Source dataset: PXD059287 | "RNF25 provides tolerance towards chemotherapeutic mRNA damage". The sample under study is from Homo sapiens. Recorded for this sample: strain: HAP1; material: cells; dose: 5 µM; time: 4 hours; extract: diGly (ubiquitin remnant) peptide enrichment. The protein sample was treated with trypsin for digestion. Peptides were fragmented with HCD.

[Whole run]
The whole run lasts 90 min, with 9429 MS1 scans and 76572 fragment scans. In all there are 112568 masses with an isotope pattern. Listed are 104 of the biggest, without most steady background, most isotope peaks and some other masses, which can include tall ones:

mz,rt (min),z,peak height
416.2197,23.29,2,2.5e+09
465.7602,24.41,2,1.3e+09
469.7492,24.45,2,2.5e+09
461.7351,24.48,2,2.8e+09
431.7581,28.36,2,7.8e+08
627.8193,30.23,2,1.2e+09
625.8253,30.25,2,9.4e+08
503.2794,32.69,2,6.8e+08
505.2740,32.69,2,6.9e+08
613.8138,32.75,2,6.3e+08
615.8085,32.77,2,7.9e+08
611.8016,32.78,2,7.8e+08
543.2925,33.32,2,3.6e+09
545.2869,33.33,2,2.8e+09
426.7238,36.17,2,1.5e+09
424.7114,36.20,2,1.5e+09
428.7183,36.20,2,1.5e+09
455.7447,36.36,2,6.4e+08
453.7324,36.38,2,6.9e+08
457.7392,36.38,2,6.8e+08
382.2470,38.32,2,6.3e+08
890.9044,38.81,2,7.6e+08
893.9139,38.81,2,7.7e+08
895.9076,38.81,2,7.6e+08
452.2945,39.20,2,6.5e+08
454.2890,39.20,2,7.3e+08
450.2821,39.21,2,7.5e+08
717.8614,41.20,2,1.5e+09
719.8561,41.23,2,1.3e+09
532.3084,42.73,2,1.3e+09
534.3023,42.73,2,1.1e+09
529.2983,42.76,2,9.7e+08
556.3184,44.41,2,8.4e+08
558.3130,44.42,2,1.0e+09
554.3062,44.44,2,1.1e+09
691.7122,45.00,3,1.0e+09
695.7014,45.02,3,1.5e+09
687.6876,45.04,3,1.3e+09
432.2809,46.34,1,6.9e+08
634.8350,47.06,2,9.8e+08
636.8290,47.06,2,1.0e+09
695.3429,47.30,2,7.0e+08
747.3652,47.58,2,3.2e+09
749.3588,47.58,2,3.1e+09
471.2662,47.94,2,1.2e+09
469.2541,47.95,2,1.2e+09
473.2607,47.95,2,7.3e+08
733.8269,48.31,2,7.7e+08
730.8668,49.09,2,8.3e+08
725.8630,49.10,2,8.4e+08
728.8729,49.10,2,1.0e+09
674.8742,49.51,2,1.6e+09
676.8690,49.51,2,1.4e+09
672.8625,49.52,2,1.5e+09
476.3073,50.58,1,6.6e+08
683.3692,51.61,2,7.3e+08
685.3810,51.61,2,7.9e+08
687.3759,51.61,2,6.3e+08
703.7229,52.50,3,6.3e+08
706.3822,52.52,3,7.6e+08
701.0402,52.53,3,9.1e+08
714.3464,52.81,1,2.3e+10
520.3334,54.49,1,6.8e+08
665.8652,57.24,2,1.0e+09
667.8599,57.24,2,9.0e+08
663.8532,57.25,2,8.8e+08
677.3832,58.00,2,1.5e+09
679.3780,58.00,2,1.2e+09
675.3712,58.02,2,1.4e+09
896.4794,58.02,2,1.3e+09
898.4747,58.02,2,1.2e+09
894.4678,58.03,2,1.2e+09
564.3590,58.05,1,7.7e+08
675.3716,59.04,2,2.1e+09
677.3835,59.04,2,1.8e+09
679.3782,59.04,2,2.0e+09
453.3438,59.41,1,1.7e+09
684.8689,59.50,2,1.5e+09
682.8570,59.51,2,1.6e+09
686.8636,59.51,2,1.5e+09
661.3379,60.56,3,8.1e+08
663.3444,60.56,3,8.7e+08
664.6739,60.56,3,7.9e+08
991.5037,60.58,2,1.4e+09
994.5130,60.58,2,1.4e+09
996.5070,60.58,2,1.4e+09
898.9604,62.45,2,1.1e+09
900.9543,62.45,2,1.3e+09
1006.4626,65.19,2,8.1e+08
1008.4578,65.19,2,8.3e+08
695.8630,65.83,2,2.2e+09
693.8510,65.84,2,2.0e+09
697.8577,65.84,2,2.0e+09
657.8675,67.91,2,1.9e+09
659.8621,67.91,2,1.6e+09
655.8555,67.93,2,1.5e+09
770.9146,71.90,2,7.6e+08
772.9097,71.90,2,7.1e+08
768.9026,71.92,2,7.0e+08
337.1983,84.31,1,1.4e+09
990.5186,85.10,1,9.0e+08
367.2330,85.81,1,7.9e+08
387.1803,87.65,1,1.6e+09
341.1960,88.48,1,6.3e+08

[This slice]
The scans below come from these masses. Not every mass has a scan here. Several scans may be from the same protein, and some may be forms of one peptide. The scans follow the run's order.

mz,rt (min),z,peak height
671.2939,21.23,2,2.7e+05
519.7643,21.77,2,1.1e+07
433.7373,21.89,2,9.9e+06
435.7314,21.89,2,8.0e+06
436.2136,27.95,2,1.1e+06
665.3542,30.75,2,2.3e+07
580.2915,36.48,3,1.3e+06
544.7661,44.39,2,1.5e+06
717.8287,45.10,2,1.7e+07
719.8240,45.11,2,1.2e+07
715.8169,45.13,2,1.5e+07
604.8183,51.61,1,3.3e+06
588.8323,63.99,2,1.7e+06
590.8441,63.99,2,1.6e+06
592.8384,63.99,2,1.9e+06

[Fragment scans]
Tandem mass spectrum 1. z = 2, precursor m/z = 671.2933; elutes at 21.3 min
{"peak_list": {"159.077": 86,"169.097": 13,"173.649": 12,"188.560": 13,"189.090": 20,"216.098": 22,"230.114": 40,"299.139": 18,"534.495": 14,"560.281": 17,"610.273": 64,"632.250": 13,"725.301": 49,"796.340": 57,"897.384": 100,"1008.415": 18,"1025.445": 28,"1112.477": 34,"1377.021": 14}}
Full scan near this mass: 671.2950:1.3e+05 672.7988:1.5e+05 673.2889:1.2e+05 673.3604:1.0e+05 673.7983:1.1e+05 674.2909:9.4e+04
Identified fragments:
  610.273 y5
  725.301 y6
  796.340 y7
  897.384 y8
  1025.445 y9
  1112.477 y10
  159.077 b2
  230.114 b3
  1008.415 y9-NH3
  299.139 b4-H2O
  216.098 int SQ
Rank 1: SAASQTADGSGC[+125.0477]R[+6.0201]
How sure: 90%
Other possibilities: none

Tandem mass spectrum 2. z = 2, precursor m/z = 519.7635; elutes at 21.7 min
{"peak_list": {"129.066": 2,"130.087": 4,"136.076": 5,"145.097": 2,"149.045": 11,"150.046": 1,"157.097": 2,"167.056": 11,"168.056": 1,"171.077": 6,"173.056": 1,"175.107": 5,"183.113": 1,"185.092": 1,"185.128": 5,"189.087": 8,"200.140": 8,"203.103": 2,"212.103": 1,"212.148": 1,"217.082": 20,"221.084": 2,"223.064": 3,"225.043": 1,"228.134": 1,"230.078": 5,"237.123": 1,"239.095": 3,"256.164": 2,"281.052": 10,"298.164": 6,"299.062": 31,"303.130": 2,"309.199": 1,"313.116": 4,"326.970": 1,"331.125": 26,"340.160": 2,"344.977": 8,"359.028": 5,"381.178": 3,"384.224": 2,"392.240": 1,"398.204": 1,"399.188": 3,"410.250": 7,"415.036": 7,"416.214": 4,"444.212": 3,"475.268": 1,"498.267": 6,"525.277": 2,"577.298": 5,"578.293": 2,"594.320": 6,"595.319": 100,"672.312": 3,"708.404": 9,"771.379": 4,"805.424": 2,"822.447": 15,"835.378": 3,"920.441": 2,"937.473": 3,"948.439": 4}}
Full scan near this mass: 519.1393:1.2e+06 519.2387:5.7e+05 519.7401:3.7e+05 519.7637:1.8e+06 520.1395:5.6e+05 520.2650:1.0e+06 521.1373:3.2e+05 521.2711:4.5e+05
Identified fragments:
  185.128 y1
  256.164 y2
  384.224 y3
  498.267 y4
  595.319 y5
  298.164 y5++
  708.404 y6
  822.447 y7
  937.473 y8
  217.082 b2
  331.125 b3
  444.212 b4
  578.293 y5-NH3
  805.424 y7-NH3
  920.441 y8-NH3
  313.116 b3-H2O
  189.087 a2
  303.130 a3
  416.214 a4
  200.140 int NL-CO
  212.103 int PN
  228.134 int NL
  230.078 int DN
  340.160 int PNQ
Rank 1: TDNLPNQAR(+10)
How sure: 99%
Other possibilities: none

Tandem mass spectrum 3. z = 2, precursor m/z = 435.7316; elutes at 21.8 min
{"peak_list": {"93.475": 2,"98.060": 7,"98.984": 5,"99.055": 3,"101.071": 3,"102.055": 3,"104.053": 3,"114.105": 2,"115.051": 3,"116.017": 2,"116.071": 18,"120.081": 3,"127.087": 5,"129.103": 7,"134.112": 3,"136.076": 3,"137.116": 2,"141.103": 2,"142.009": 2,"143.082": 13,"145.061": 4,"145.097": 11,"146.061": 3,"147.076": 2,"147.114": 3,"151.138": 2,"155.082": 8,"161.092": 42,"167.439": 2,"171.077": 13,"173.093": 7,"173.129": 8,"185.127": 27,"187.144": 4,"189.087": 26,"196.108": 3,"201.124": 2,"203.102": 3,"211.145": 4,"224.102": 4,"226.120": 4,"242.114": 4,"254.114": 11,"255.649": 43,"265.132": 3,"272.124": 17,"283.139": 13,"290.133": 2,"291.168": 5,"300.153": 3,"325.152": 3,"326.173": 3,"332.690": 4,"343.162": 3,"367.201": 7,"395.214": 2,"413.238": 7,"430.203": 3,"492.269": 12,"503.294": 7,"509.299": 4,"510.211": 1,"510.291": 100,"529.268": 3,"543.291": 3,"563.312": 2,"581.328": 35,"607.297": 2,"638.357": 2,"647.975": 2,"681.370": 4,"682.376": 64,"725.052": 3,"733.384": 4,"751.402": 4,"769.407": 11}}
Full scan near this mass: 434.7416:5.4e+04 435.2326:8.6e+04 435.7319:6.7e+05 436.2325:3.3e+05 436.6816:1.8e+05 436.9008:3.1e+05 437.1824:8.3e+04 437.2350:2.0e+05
Identified fragments:
  185.127 y1
  300.153 y2
  413.238 y3
  510.291 y4
  255.649 y4++
  581.328 y5
  291.168 y5++
  682.376 y6
  769.407 y7
  189.087 b2
  290.133 b3
  563.312 y5-H2O
  332.690 y6-H2O++
  751.402 y7-H2O
  171.077 b2-H2O
  272.124 b3-H2O
  343.162 b4-H2O
  161.092 a2
  145.097 int TA-CO
  155.082 int TA-H2O
  173.093 int TA
  211.145 int PL
  326.173 int PLD
Rank 1: TSTAPLDR(+10)
How sure: 99%
Other possibilities: none

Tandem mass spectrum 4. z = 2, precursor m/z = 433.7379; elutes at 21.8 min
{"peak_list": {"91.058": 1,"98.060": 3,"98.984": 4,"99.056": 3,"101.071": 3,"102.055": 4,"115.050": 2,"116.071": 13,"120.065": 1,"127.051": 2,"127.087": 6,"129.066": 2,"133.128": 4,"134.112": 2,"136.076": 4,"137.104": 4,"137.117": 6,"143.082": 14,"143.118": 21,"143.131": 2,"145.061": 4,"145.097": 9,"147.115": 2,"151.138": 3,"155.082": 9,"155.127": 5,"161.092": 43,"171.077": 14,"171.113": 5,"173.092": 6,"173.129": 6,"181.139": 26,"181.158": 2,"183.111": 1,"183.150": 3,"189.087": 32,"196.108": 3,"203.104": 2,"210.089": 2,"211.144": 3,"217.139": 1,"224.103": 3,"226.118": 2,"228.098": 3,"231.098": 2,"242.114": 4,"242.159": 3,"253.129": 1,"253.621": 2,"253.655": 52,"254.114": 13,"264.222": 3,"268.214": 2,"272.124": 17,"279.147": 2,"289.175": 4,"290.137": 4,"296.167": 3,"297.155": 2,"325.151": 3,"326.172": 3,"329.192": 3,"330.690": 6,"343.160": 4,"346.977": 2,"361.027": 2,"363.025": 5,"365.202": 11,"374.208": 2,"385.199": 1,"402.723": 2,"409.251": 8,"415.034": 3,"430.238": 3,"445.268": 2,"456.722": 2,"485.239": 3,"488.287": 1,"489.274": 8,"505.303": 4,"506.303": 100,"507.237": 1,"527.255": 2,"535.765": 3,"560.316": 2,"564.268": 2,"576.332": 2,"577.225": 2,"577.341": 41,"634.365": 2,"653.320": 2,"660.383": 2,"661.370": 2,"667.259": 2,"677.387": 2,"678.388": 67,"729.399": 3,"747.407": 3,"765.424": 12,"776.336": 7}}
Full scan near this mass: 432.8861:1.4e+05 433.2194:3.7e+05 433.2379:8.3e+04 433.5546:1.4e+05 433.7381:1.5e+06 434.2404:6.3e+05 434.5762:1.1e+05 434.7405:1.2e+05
Against scan 3, the neutral mass is about 3.99 Da lighter. Recurring here: that scan's b2 and b3. Shifted by that mass, divided by the ion's charge: scan 3's y1 to 181.139, y2 to 296.167, y3 to 409.251, y4 to 506.303, y4++ to 253.655.
Identified fragments:
  181.139 y1
  296.167 y2
  409.251 y3
  506.303 y4
  253.655 y4++
  577.341 y5
  289.175 y5++
  678.388 y6
  765.424 y7
  189.087 b2
  290.137 b3
  489.274 y4-NH3
  560.316 y5-NH3
  660.383 y6-H2O
  330.690 y6-H2O++
  747.407 y7-H2O
  374.208 y7-H2O++
  171.077 b2-H2O
  272.124 b3-H2O
  343.160 b4-H2O
  161.092 a2
  145.097 int TA-CO
  155.082 int TA-H2O
  173.092 int TA
  183.150 int PL-CO
  211.144 int PL
  326.172 int PLD
Rank 1: TSTAPLDR(+6)
How sure: 99%
Other possibilities: none

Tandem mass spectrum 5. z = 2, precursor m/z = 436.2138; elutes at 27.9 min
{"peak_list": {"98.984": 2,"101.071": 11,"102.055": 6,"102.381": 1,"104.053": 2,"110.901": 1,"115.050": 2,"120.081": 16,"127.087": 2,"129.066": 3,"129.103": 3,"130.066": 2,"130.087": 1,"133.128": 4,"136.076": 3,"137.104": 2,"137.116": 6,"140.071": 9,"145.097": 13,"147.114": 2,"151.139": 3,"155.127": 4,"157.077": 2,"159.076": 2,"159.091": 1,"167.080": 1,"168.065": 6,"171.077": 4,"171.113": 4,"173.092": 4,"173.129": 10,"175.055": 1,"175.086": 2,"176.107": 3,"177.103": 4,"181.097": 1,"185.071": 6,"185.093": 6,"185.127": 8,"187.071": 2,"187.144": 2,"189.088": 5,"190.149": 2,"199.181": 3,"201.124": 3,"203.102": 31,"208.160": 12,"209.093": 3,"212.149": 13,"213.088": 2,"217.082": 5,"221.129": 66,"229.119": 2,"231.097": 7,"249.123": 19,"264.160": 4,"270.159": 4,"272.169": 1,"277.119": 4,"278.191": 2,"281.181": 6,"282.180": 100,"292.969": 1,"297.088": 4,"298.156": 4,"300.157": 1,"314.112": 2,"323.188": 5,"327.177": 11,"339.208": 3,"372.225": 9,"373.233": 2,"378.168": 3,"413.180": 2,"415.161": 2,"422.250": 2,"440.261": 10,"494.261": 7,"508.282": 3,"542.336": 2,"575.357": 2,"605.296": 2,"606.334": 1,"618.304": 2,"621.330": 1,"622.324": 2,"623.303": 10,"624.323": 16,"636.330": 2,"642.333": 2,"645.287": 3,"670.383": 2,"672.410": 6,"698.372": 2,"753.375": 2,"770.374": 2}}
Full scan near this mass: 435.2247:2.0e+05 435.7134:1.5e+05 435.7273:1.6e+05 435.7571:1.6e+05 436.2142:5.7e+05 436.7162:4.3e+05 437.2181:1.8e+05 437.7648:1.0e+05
Identified fragments:
  185.127 y1
  282.180 y2
  494.261 y4
  623.303 y5
  770.374 y6
  249.123 b2
  378.168 b3
  605.296 y5-H2O
  221.129 a2
  102.055 imm(E)
  120.081 imm(F)
Rank 1: TFEPDPR(+10)
How sure: 95%
Other possibilities: none

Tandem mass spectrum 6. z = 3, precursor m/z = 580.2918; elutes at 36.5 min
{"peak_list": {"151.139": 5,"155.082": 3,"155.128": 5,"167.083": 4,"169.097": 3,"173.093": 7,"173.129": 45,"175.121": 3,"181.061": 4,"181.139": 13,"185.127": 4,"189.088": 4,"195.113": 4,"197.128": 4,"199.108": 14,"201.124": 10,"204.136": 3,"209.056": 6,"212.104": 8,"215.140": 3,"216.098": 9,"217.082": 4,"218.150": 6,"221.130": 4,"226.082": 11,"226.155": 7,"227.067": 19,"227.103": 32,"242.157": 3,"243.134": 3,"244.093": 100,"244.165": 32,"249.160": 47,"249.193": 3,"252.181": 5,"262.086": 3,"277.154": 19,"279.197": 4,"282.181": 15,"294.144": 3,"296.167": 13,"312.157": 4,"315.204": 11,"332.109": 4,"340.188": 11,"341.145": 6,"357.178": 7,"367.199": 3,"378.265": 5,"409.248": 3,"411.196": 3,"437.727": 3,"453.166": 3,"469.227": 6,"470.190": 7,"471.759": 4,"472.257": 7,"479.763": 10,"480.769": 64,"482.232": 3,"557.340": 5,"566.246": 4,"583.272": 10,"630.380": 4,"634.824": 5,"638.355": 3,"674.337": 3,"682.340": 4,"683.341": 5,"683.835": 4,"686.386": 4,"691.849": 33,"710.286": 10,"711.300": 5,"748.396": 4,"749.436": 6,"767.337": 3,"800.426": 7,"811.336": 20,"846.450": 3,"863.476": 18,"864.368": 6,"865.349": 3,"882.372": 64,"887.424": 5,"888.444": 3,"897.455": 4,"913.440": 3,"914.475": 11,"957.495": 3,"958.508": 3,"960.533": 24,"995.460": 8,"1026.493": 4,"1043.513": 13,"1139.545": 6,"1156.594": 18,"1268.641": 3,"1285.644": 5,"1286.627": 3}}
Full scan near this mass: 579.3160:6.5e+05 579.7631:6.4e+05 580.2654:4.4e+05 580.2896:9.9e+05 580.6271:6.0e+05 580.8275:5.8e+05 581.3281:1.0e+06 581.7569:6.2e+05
Identified fragments:
  244.165 y2
  315.204 y3
  557.340 y4
  686.386 y5
  800.426 y6
  914.475 y7
  1043.513 y8
  1156.594 y9
  1285.644 y10
  691.849 y11++
  748.396 y12++
  244.093 b2
  357.178 b3
  583.272 b5
  226.155 y2-H2O
  897.455 y7-NH3
  1026.493 y8-NH3
  683.341 y11-NH3++
  226.082 b2-H2O
  227.067 b2-NH3
  566.246 b5-NH3
  216.098 a2
  340.188 int IPE
  469.227 int PELE
Rank 1: DQIPELENNEK(gg)APK
How sure: 99%
Other possibilities: none

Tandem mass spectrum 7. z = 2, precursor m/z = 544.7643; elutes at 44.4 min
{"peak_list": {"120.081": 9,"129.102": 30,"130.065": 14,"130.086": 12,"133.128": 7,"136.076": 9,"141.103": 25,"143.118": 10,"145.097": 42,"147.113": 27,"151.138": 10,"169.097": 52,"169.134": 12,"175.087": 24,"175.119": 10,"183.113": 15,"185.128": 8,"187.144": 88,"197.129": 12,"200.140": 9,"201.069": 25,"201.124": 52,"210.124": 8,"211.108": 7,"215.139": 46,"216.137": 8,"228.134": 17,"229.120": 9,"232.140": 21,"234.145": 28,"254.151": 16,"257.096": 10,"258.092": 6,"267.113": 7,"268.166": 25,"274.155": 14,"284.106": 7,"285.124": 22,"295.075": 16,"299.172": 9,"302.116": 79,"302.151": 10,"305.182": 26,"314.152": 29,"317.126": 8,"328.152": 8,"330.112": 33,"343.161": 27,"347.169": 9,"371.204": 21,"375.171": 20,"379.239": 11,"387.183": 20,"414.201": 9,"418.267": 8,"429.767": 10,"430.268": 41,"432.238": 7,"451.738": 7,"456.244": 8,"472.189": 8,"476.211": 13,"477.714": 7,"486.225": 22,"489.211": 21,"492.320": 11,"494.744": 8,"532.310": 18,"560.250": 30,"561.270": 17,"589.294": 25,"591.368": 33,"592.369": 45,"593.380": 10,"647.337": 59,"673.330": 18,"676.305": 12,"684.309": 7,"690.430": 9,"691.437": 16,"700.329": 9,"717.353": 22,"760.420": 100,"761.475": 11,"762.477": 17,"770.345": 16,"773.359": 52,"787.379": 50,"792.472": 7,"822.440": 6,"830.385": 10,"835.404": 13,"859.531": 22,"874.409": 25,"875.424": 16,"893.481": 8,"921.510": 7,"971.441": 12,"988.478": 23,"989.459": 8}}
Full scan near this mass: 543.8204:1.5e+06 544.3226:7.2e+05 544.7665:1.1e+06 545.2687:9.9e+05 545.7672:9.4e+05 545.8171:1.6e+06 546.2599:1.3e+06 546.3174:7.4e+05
Identified fragments:
  147.113 y1
  234.145 y2
  371.204 y3
  486.225 y4
  773.359 y6
  387.183 y6++
  989.459 y8
  201.124 b2
  302.151 b5++
  129.102 y1-H2O
  130.086 y1-NH3
  216.137 y2-H2O
  971.441 y8-H2O
  183.113 b2-H2O
Rank 1: VTDRMDHSK
How sure: 85%
Other possibilities: none

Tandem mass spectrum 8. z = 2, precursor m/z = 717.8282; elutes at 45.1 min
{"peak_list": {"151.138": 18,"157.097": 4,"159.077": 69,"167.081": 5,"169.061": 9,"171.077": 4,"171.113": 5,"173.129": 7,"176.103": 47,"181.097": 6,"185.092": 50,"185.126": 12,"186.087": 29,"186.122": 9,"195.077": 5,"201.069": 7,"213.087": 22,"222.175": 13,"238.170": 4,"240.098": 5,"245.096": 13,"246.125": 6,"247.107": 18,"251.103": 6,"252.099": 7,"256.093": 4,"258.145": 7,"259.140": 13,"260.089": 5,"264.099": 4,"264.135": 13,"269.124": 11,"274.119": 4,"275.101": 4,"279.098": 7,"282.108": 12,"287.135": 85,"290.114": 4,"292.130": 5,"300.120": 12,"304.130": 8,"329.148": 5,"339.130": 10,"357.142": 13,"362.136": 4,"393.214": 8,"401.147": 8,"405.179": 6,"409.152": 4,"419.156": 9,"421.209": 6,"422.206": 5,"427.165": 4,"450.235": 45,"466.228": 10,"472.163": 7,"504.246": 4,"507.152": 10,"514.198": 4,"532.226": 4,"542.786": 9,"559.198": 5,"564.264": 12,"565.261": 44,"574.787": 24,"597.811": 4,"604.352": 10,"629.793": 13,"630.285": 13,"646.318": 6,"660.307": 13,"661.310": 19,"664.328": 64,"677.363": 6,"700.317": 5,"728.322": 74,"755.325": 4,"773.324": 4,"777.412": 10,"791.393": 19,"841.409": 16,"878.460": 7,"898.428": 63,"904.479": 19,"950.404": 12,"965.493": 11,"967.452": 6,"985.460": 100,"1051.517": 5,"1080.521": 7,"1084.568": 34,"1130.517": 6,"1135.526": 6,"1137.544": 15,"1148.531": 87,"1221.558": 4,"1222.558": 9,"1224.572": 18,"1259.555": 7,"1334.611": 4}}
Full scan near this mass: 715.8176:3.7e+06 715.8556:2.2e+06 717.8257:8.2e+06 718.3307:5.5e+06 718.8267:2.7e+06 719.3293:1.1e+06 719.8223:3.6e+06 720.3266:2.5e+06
Identified fragments:
  151.138 y1
  222.175 y2
  450.235 y3
  565.261 y4
  728.322 y5
  841.409 y6
  421.209 y6++
  898.428 y7
  985.460 y8
  1148.531 y9
  159.077 b2
  287.135 b3
  967.452 y8-H2O
  1130.517 y9-H2O
  1259.555 y10-NH3
  629.793 y10-H2O++
  630.285 y10-NH3++
  269.124 b3-H2O
  259.140 a3
  171.113 int GI
  186.087 int GQ
  251.103 int YS
  258.145 int SGI
  264.135 int QY-CO
  279.098 int YD
  292.130 int QY
  507.152 int YDC[+125.0477]
Rank 1: TGQYSGIYDC[+125.0477]AK[+4.0251]
How sure: 90%
Other possibilities: none

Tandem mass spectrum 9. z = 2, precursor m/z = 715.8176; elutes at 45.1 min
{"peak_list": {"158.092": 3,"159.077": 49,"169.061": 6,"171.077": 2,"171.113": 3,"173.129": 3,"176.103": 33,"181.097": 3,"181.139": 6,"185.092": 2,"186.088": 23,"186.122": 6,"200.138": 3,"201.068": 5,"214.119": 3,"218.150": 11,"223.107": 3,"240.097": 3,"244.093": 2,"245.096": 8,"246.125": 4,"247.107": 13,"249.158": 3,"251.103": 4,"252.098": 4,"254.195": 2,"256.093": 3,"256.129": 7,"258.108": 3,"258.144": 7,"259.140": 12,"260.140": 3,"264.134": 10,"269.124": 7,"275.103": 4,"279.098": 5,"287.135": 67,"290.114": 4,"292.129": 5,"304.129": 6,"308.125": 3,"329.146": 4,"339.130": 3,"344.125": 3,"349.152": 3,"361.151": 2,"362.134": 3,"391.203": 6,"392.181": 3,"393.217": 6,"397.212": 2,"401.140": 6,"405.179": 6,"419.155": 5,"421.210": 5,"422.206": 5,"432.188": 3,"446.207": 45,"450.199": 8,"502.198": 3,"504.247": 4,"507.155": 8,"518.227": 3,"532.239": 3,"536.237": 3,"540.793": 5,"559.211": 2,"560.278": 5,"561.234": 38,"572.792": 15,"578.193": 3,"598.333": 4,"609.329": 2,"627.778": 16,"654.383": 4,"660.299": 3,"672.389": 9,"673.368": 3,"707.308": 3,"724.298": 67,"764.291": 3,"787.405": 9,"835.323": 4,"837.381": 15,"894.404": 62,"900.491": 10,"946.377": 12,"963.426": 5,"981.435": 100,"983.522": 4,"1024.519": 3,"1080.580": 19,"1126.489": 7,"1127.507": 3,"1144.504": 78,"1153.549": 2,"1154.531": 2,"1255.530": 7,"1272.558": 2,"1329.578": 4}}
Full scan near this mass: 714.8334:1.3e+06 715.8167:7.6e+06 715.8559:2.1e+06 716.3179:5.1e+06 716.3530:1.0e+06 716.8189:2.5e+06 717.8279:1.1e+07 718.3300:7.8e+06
Compared with scan 8, this peptide measures about 4.02 Da lighter. Shared peaks include scan 8's b2 and b3. Moved by the same mass: that scan's y2 to 218.150, y3 to 446.207, y4 to 561.234, y5 to 724.298, y6 to 837.381.
Identified fragments:
  218.150 y2
  446.207 y3
  561.234 y4
  724.298 y5
  837.381 y6
  894.404 y7
  981.435 y8
  1144.504 y9
  1272.558 y10
  1329.578 y11
  159.077 b2
  287.135 b3
  450.199 b4
  200.138 y2-H2O
  963.426 y8-H2O
  1126.489 y9-H2O
  1255.530 y10-NH3
  627.778 y10-H2O++
  269.124 b3-H2O
  432.188 b4-H2O
  259.140 a3
  422.206 a4
  707.308 precursor-NH3++
  158.092 int GQ-CO
  171.113 int GI
  186.088 int GQ
  223.107 int YS-CO
  251.103 int YS
  258.144 int SGI
  264.134 int QY-CO
  279.098 int YD
  290.114 int YSG-H2O
  292.129 int QY
  308.125 int YSG
  349.152 int GQY
  392.181 int IYD
  421.210 int YSGI
  507.155 int YDC[+125.0477]
  578.193 int YDC[+125.0477]A
Rank 1: TGQYSGIYDC[+125.0477]AK
How sure: 90%
Other possibilities: none

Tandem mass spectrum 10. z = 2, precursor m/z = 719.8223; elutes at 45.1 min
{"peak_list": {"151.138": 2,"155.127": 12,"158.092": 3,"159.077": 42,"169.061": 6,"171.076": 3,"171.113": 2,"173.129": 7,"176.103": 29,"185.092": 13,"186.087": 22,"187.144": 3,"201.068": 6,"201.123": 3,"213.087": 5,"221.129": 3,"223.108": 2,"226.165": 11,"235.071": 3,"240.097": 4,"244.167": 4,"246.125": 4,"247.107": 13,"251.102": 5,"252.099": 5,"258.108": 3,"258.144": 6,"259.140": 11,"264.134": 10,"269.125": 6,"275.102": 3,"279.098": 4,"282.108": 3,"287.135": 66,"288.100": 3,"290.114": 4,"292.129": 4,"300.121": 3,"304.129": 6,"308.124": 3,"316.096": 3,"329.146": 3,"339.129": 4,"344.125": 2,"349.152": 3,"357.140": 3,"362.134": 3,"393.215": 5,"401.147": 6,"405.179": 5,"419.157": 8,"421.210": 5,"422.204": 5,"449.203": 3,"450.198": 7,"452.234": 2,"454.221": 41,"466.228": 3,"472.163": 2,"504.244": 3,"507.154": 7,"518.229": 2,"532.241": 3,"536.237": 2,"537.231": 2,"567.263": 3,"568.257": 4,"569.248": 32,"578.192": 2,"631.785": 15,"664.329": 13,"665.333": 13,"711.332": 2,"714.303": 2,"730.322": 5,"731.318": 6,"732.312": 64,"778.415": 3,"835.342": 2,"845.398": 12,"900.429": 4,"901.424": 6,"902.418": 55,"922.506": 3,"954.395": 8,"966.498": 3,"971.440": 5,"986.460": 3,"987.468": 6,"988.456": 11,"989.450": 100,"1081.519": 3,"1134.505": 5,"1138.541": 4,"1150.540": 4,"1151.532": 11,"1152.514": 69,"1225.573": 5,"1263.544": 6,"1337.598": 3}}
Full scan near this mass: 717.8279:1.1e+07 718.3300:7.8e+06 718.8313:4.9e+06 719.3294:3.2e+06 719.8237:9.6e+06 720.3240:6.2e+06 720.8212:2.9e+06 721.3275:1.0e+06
Against scan 9, the neutral mass is about 8.01 Da heavier. The peaks in common include scan 9's b2, b3 and b4. Moved by the same mass: scan 9's y2 to 226.165, y3 to 454.221, y4 to 569.248, y5 to 732.312, y6 to 845.398.
Identified fragments:
  155.127 y1
  226.165 y2
  454.221 y3
  569.248 y4
  732.312 y5
  845.398 y6
  902.418 y7
  989.450 y8
  1152.514 y9
  1337.598 y11
  159.077 b2
  287.135 b3
  450.198 b4
  537.231 b5
  714.303 y5-H2O
  971.440 y8-H2O
  1134.505 y9-H2O
  1263.544 y10-NH3
  631.785 y10-H2O++
  269.125 b3-H2O
  259.140 a3
  422.204 a4
  158.092 int GQ-CO
  171.113 int GI
  186.087 int GQ
  223.108 int YS-CO
  251.102 int YS
  258.144 int SGI
  264.134 int QY-CO
  279.098 int YD
  290.114 int YSG-H2O
  292.129 int QY
  308.124 int YSG
  349.152 int GQY
  421.210 int YSGI
  449.203 int GIYD
  507.154 int YDC[+125.0477]
  578.192 int YDC[+125.0477]A
Rank 1: TGQYSGIYDC[+125.0477]AK[+8.0142]
How sure: 90%
Other possibilities: none

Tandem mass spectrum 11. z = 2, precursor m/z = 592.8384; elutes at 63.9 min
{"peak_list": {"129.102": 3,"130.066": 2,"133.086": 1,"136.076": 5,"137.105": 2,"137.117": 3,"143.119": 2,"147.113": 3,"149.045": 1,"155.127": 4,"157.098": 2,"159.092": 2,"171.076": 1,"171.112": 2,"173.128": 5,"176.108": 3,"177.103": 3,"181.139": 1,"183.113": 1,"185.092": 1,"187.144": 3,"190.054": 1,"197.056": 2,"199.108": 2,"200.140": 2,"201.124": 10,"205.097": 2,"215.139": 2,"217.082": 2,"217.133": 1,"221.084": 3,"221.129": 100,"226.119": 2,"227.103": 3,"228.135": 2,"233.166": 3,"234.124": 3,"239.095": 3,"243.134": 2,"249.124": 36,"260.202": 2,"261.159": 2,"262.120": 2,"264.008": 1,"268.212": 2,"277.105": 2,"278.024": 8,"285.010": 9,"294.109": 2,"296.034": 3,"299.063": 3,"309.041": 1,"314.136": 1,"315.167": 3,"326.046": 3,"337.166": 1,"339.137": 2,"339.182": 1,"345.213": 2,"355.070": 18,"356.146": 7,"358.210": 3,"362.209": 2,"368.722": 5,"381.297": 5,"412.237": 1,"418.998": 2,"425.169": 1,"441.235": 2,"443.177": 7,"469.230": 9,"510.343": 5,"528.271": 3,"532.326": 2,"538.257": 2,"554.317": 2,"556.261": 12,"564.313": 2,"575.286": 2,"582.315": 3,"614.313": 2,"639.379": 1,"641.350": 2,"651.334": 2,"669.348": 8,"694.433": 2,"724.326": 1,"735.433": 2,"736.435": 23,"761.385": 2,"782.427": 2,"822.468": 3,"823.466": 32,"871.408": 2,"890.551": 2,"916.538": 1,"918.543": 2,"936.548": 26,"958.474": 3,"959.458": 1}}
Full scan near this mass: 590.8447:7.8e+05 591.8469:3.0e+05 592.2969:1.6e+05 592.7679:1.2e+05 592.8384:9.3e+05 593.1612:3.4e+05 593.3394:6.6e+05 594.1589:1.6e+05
Identified fragments:
  155.127 y1
  268.212 y2
  381.297 y3
  510.343 y4
  639.379 y5
  736.435 y6
  368.722 y6++
  823.466 y7
  412.237 y7++
  936.548 y8
  249.124 b2
  362.209 b3
  137.117 y1-H2O
  918.543 y8-H2O
  221.129 a2
  157.098 int SP-CO
  173.128 int IS-CO
  183.113 int IS-H2O
  185.092 int SP
  199.108 int PE-CO
  201.124 int IS
  215.139 int EL-CO
  227.103 int PE
  233.166 int FI-CO
  243.134 int EL
  261.159 int FI
  314.136 int SPE
  356.146 int PEE
  443.177 int SPEE
  469.230 int PEEL
  582.315 int PEELI
Rank 1: TFISPEELIK(+8)
How sure: 99%
Other possibilities: none

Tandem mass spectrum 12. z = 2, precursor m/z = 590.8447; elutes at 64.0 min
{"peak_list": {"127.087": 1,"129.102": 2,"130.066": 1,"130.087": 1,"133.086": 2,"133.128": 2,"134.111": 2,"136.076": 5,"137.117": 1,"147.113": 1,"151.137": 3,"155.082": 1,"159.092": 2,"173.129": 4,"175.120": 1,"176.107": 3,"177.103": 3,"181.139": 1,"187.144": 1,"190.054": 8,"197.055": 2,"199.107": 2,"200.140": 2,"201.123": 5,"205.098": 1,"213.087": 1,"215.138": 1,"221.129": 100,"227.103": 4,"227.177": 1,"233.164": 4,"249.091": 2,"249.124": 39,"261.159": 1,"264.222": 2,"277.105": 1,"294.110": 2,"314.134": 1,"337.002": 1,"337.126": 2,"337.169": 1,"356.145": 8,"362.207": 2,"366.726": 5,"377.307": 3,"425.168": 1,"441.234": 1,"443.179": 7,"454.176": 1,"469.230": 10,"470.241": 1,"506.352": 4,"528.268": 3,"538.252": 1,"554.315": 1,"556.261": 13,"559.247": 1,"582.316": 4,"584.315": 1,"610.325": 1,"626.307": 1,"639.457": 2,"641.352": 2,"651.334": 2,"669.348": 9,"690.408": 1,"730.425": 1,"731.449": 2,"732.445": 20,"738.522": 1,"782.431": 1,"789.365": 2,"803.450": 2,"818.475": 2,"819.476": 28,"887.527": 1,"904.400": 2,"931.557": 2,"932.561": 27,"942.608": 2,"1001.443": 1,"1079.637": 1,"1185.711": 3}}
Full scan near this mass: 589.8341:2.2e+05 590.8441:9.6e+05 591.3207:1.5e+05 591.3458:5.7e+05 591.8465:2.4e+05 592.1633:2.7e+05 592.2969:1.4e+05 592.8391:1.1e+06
Compared with scan 11, this peptide measures about 3.99 Da lighter. Shared peaks include scan 11's b2 and b3. Moved by the same mass: that scan's y1 to 151.137, y2 to 264.222, y3 to 377.307, y4 to 506.352, y6 to 732.445.
Identified fragments:
  151.137 y1
  264.222 y2
  377.307 y3
  506.352 y4
  732.445 y6
  366.726 y6++
  819.476 y7
  932.561 y8
  1079.637 y9
  249.124 b2
  362.207 b3
  133.128 y1-H2O
  134.111 y1-NH3
  221.129 a2
  173.129 int IS-CO
  199.107 int PE-CO
  201.123 int IS
  227.103 int PE
  227.177 int LI
  233.164 int FI-CO
  261.159 int FI
  314.134 int SPE
  356.145 int PEE
  443.179 int SPEE
  469.230 int PEEL
  582.316 int PEELI
Rank 1: TFISPEELIK(+4)
How sure: 99%
Other possibilities: none

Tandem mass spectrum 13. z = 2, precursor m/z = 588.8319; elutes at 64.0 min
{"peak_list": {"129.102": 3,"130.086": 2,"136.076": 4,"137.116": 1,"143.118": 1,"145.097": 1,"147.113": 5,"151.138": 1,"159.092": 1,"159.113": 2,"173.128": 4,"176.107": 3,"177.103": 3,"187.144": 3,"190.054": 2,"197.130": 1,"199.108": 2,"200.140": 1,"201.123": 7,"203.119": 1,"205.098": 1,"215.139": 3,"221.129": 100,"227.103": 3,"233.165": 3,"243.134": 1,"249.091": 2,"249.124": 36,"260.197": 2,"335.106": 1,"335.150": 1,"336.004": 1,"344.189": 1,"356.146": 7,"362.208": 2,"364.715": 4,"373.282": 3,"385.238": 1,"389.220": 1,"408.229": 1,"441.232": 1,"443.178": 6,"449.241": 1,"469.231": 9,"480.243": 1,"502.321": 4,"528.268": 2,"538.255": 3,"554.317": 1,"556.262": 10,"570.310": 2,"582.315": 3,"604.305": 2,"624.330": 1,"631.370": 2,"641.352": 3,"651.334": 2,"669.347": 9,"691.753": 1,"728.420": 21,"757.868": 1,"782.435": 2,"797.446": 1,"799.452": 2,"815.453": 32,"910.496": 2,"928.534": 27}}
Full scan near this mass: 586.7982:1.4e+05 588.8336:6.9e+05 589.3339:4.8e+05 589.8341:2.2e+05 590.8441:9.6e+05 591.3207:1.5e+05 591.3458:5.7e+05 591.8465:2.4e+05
Against scan 12, this peptide measures about 4.03 Da lighter. The peaks in common include scan 12's b2 and b3. Moved by the same mass: that scan's y1 to 147.113, y2 to 260.197, y3 to 373.282, y4 to 502.321, y6 to 728.420.
Identified fragments:
  147.113 y1
  260.197 y2
  373.282 y3
  502.321 y4
  631.370 y5
  728.420 y6
  364.715 y6++
  815.453 y7
  408.229 y7++
  928.534 y8
  249.124 b2
  362.208 b3
  449.241 b4
  129.102 y1-H2O
  130.086 y1-NH3
  797.446 y7-H2O
  221.129 a2
  173.128 int IS-CO
  199.108 int PE-CO
  201.123 int IS
  215.139 int EL-CO
  227.103 int PE
  243.134 int EL
  356.146 int PEE
  443.178 int SPEE
  469.231 int PEEL
  582.315 int PEELI
Rank 1: TFISPEELIK
How sure: 99%
Other possibilities: none

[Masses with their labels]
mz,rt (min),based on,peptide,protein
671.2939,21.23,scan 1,SAASQTADGSGC[+125.0477]R[+6.0201],RAPGEF1
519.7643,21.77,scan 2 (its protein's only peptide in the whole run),TDNLPNQAR(+10),PTBP3 (rests on one peptide)
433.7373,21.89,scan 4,TSTAPLDR(+6),SLC25A24
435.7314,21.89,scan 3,TSTAPLDR(+10),SLC25A24
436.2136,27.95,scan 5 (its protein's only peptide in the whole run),TFEPDPR(+10),MAP3K6 (rests on one peptide)
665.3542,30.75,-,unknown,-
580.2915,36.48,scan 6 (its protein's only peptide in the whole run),DQIPELENNEK(gg)APK,MYC (rests on one peptide)
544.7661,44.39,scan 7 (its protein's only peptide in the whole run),VTDRMDHSK,ASTN1 (rests on one peptide)
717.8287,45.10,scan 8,TGQYSGIYDC[+125.0477]AK[+4.0251],SLC25A24
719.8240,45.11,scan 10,TGQYSGIYDC[+125.0477]AK[+8.0142],SLC25A24
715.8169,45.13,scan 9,TGQYSGIYDC[+125.0477]AK,SLC25A24
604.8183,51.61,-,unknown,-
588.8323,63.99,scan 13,TFISPEELIK,RAPGEF1
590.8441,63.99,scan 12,TFISPEELIK(+4),RAPGEF1
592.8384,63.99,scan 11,TFISPEELIK(+8),RAPGEF1

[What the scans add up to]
- Scans 1, 11, 12 and 13: 2 peptides of Rap guanine nucleotide exchange factor 1 (RAPGEF1, Q13905). These scans cover residues 463-475 and 725-734 of its 1077 residues.
- Scans 3, 4, 8, 9 and 10: 2 peptides of Mitochondrial adenyl nucleotide antiporter SLC25A24 (SLC25A24, Q6NUK1). These scans cover residues 210-217 and 321-332 of its 477 residues.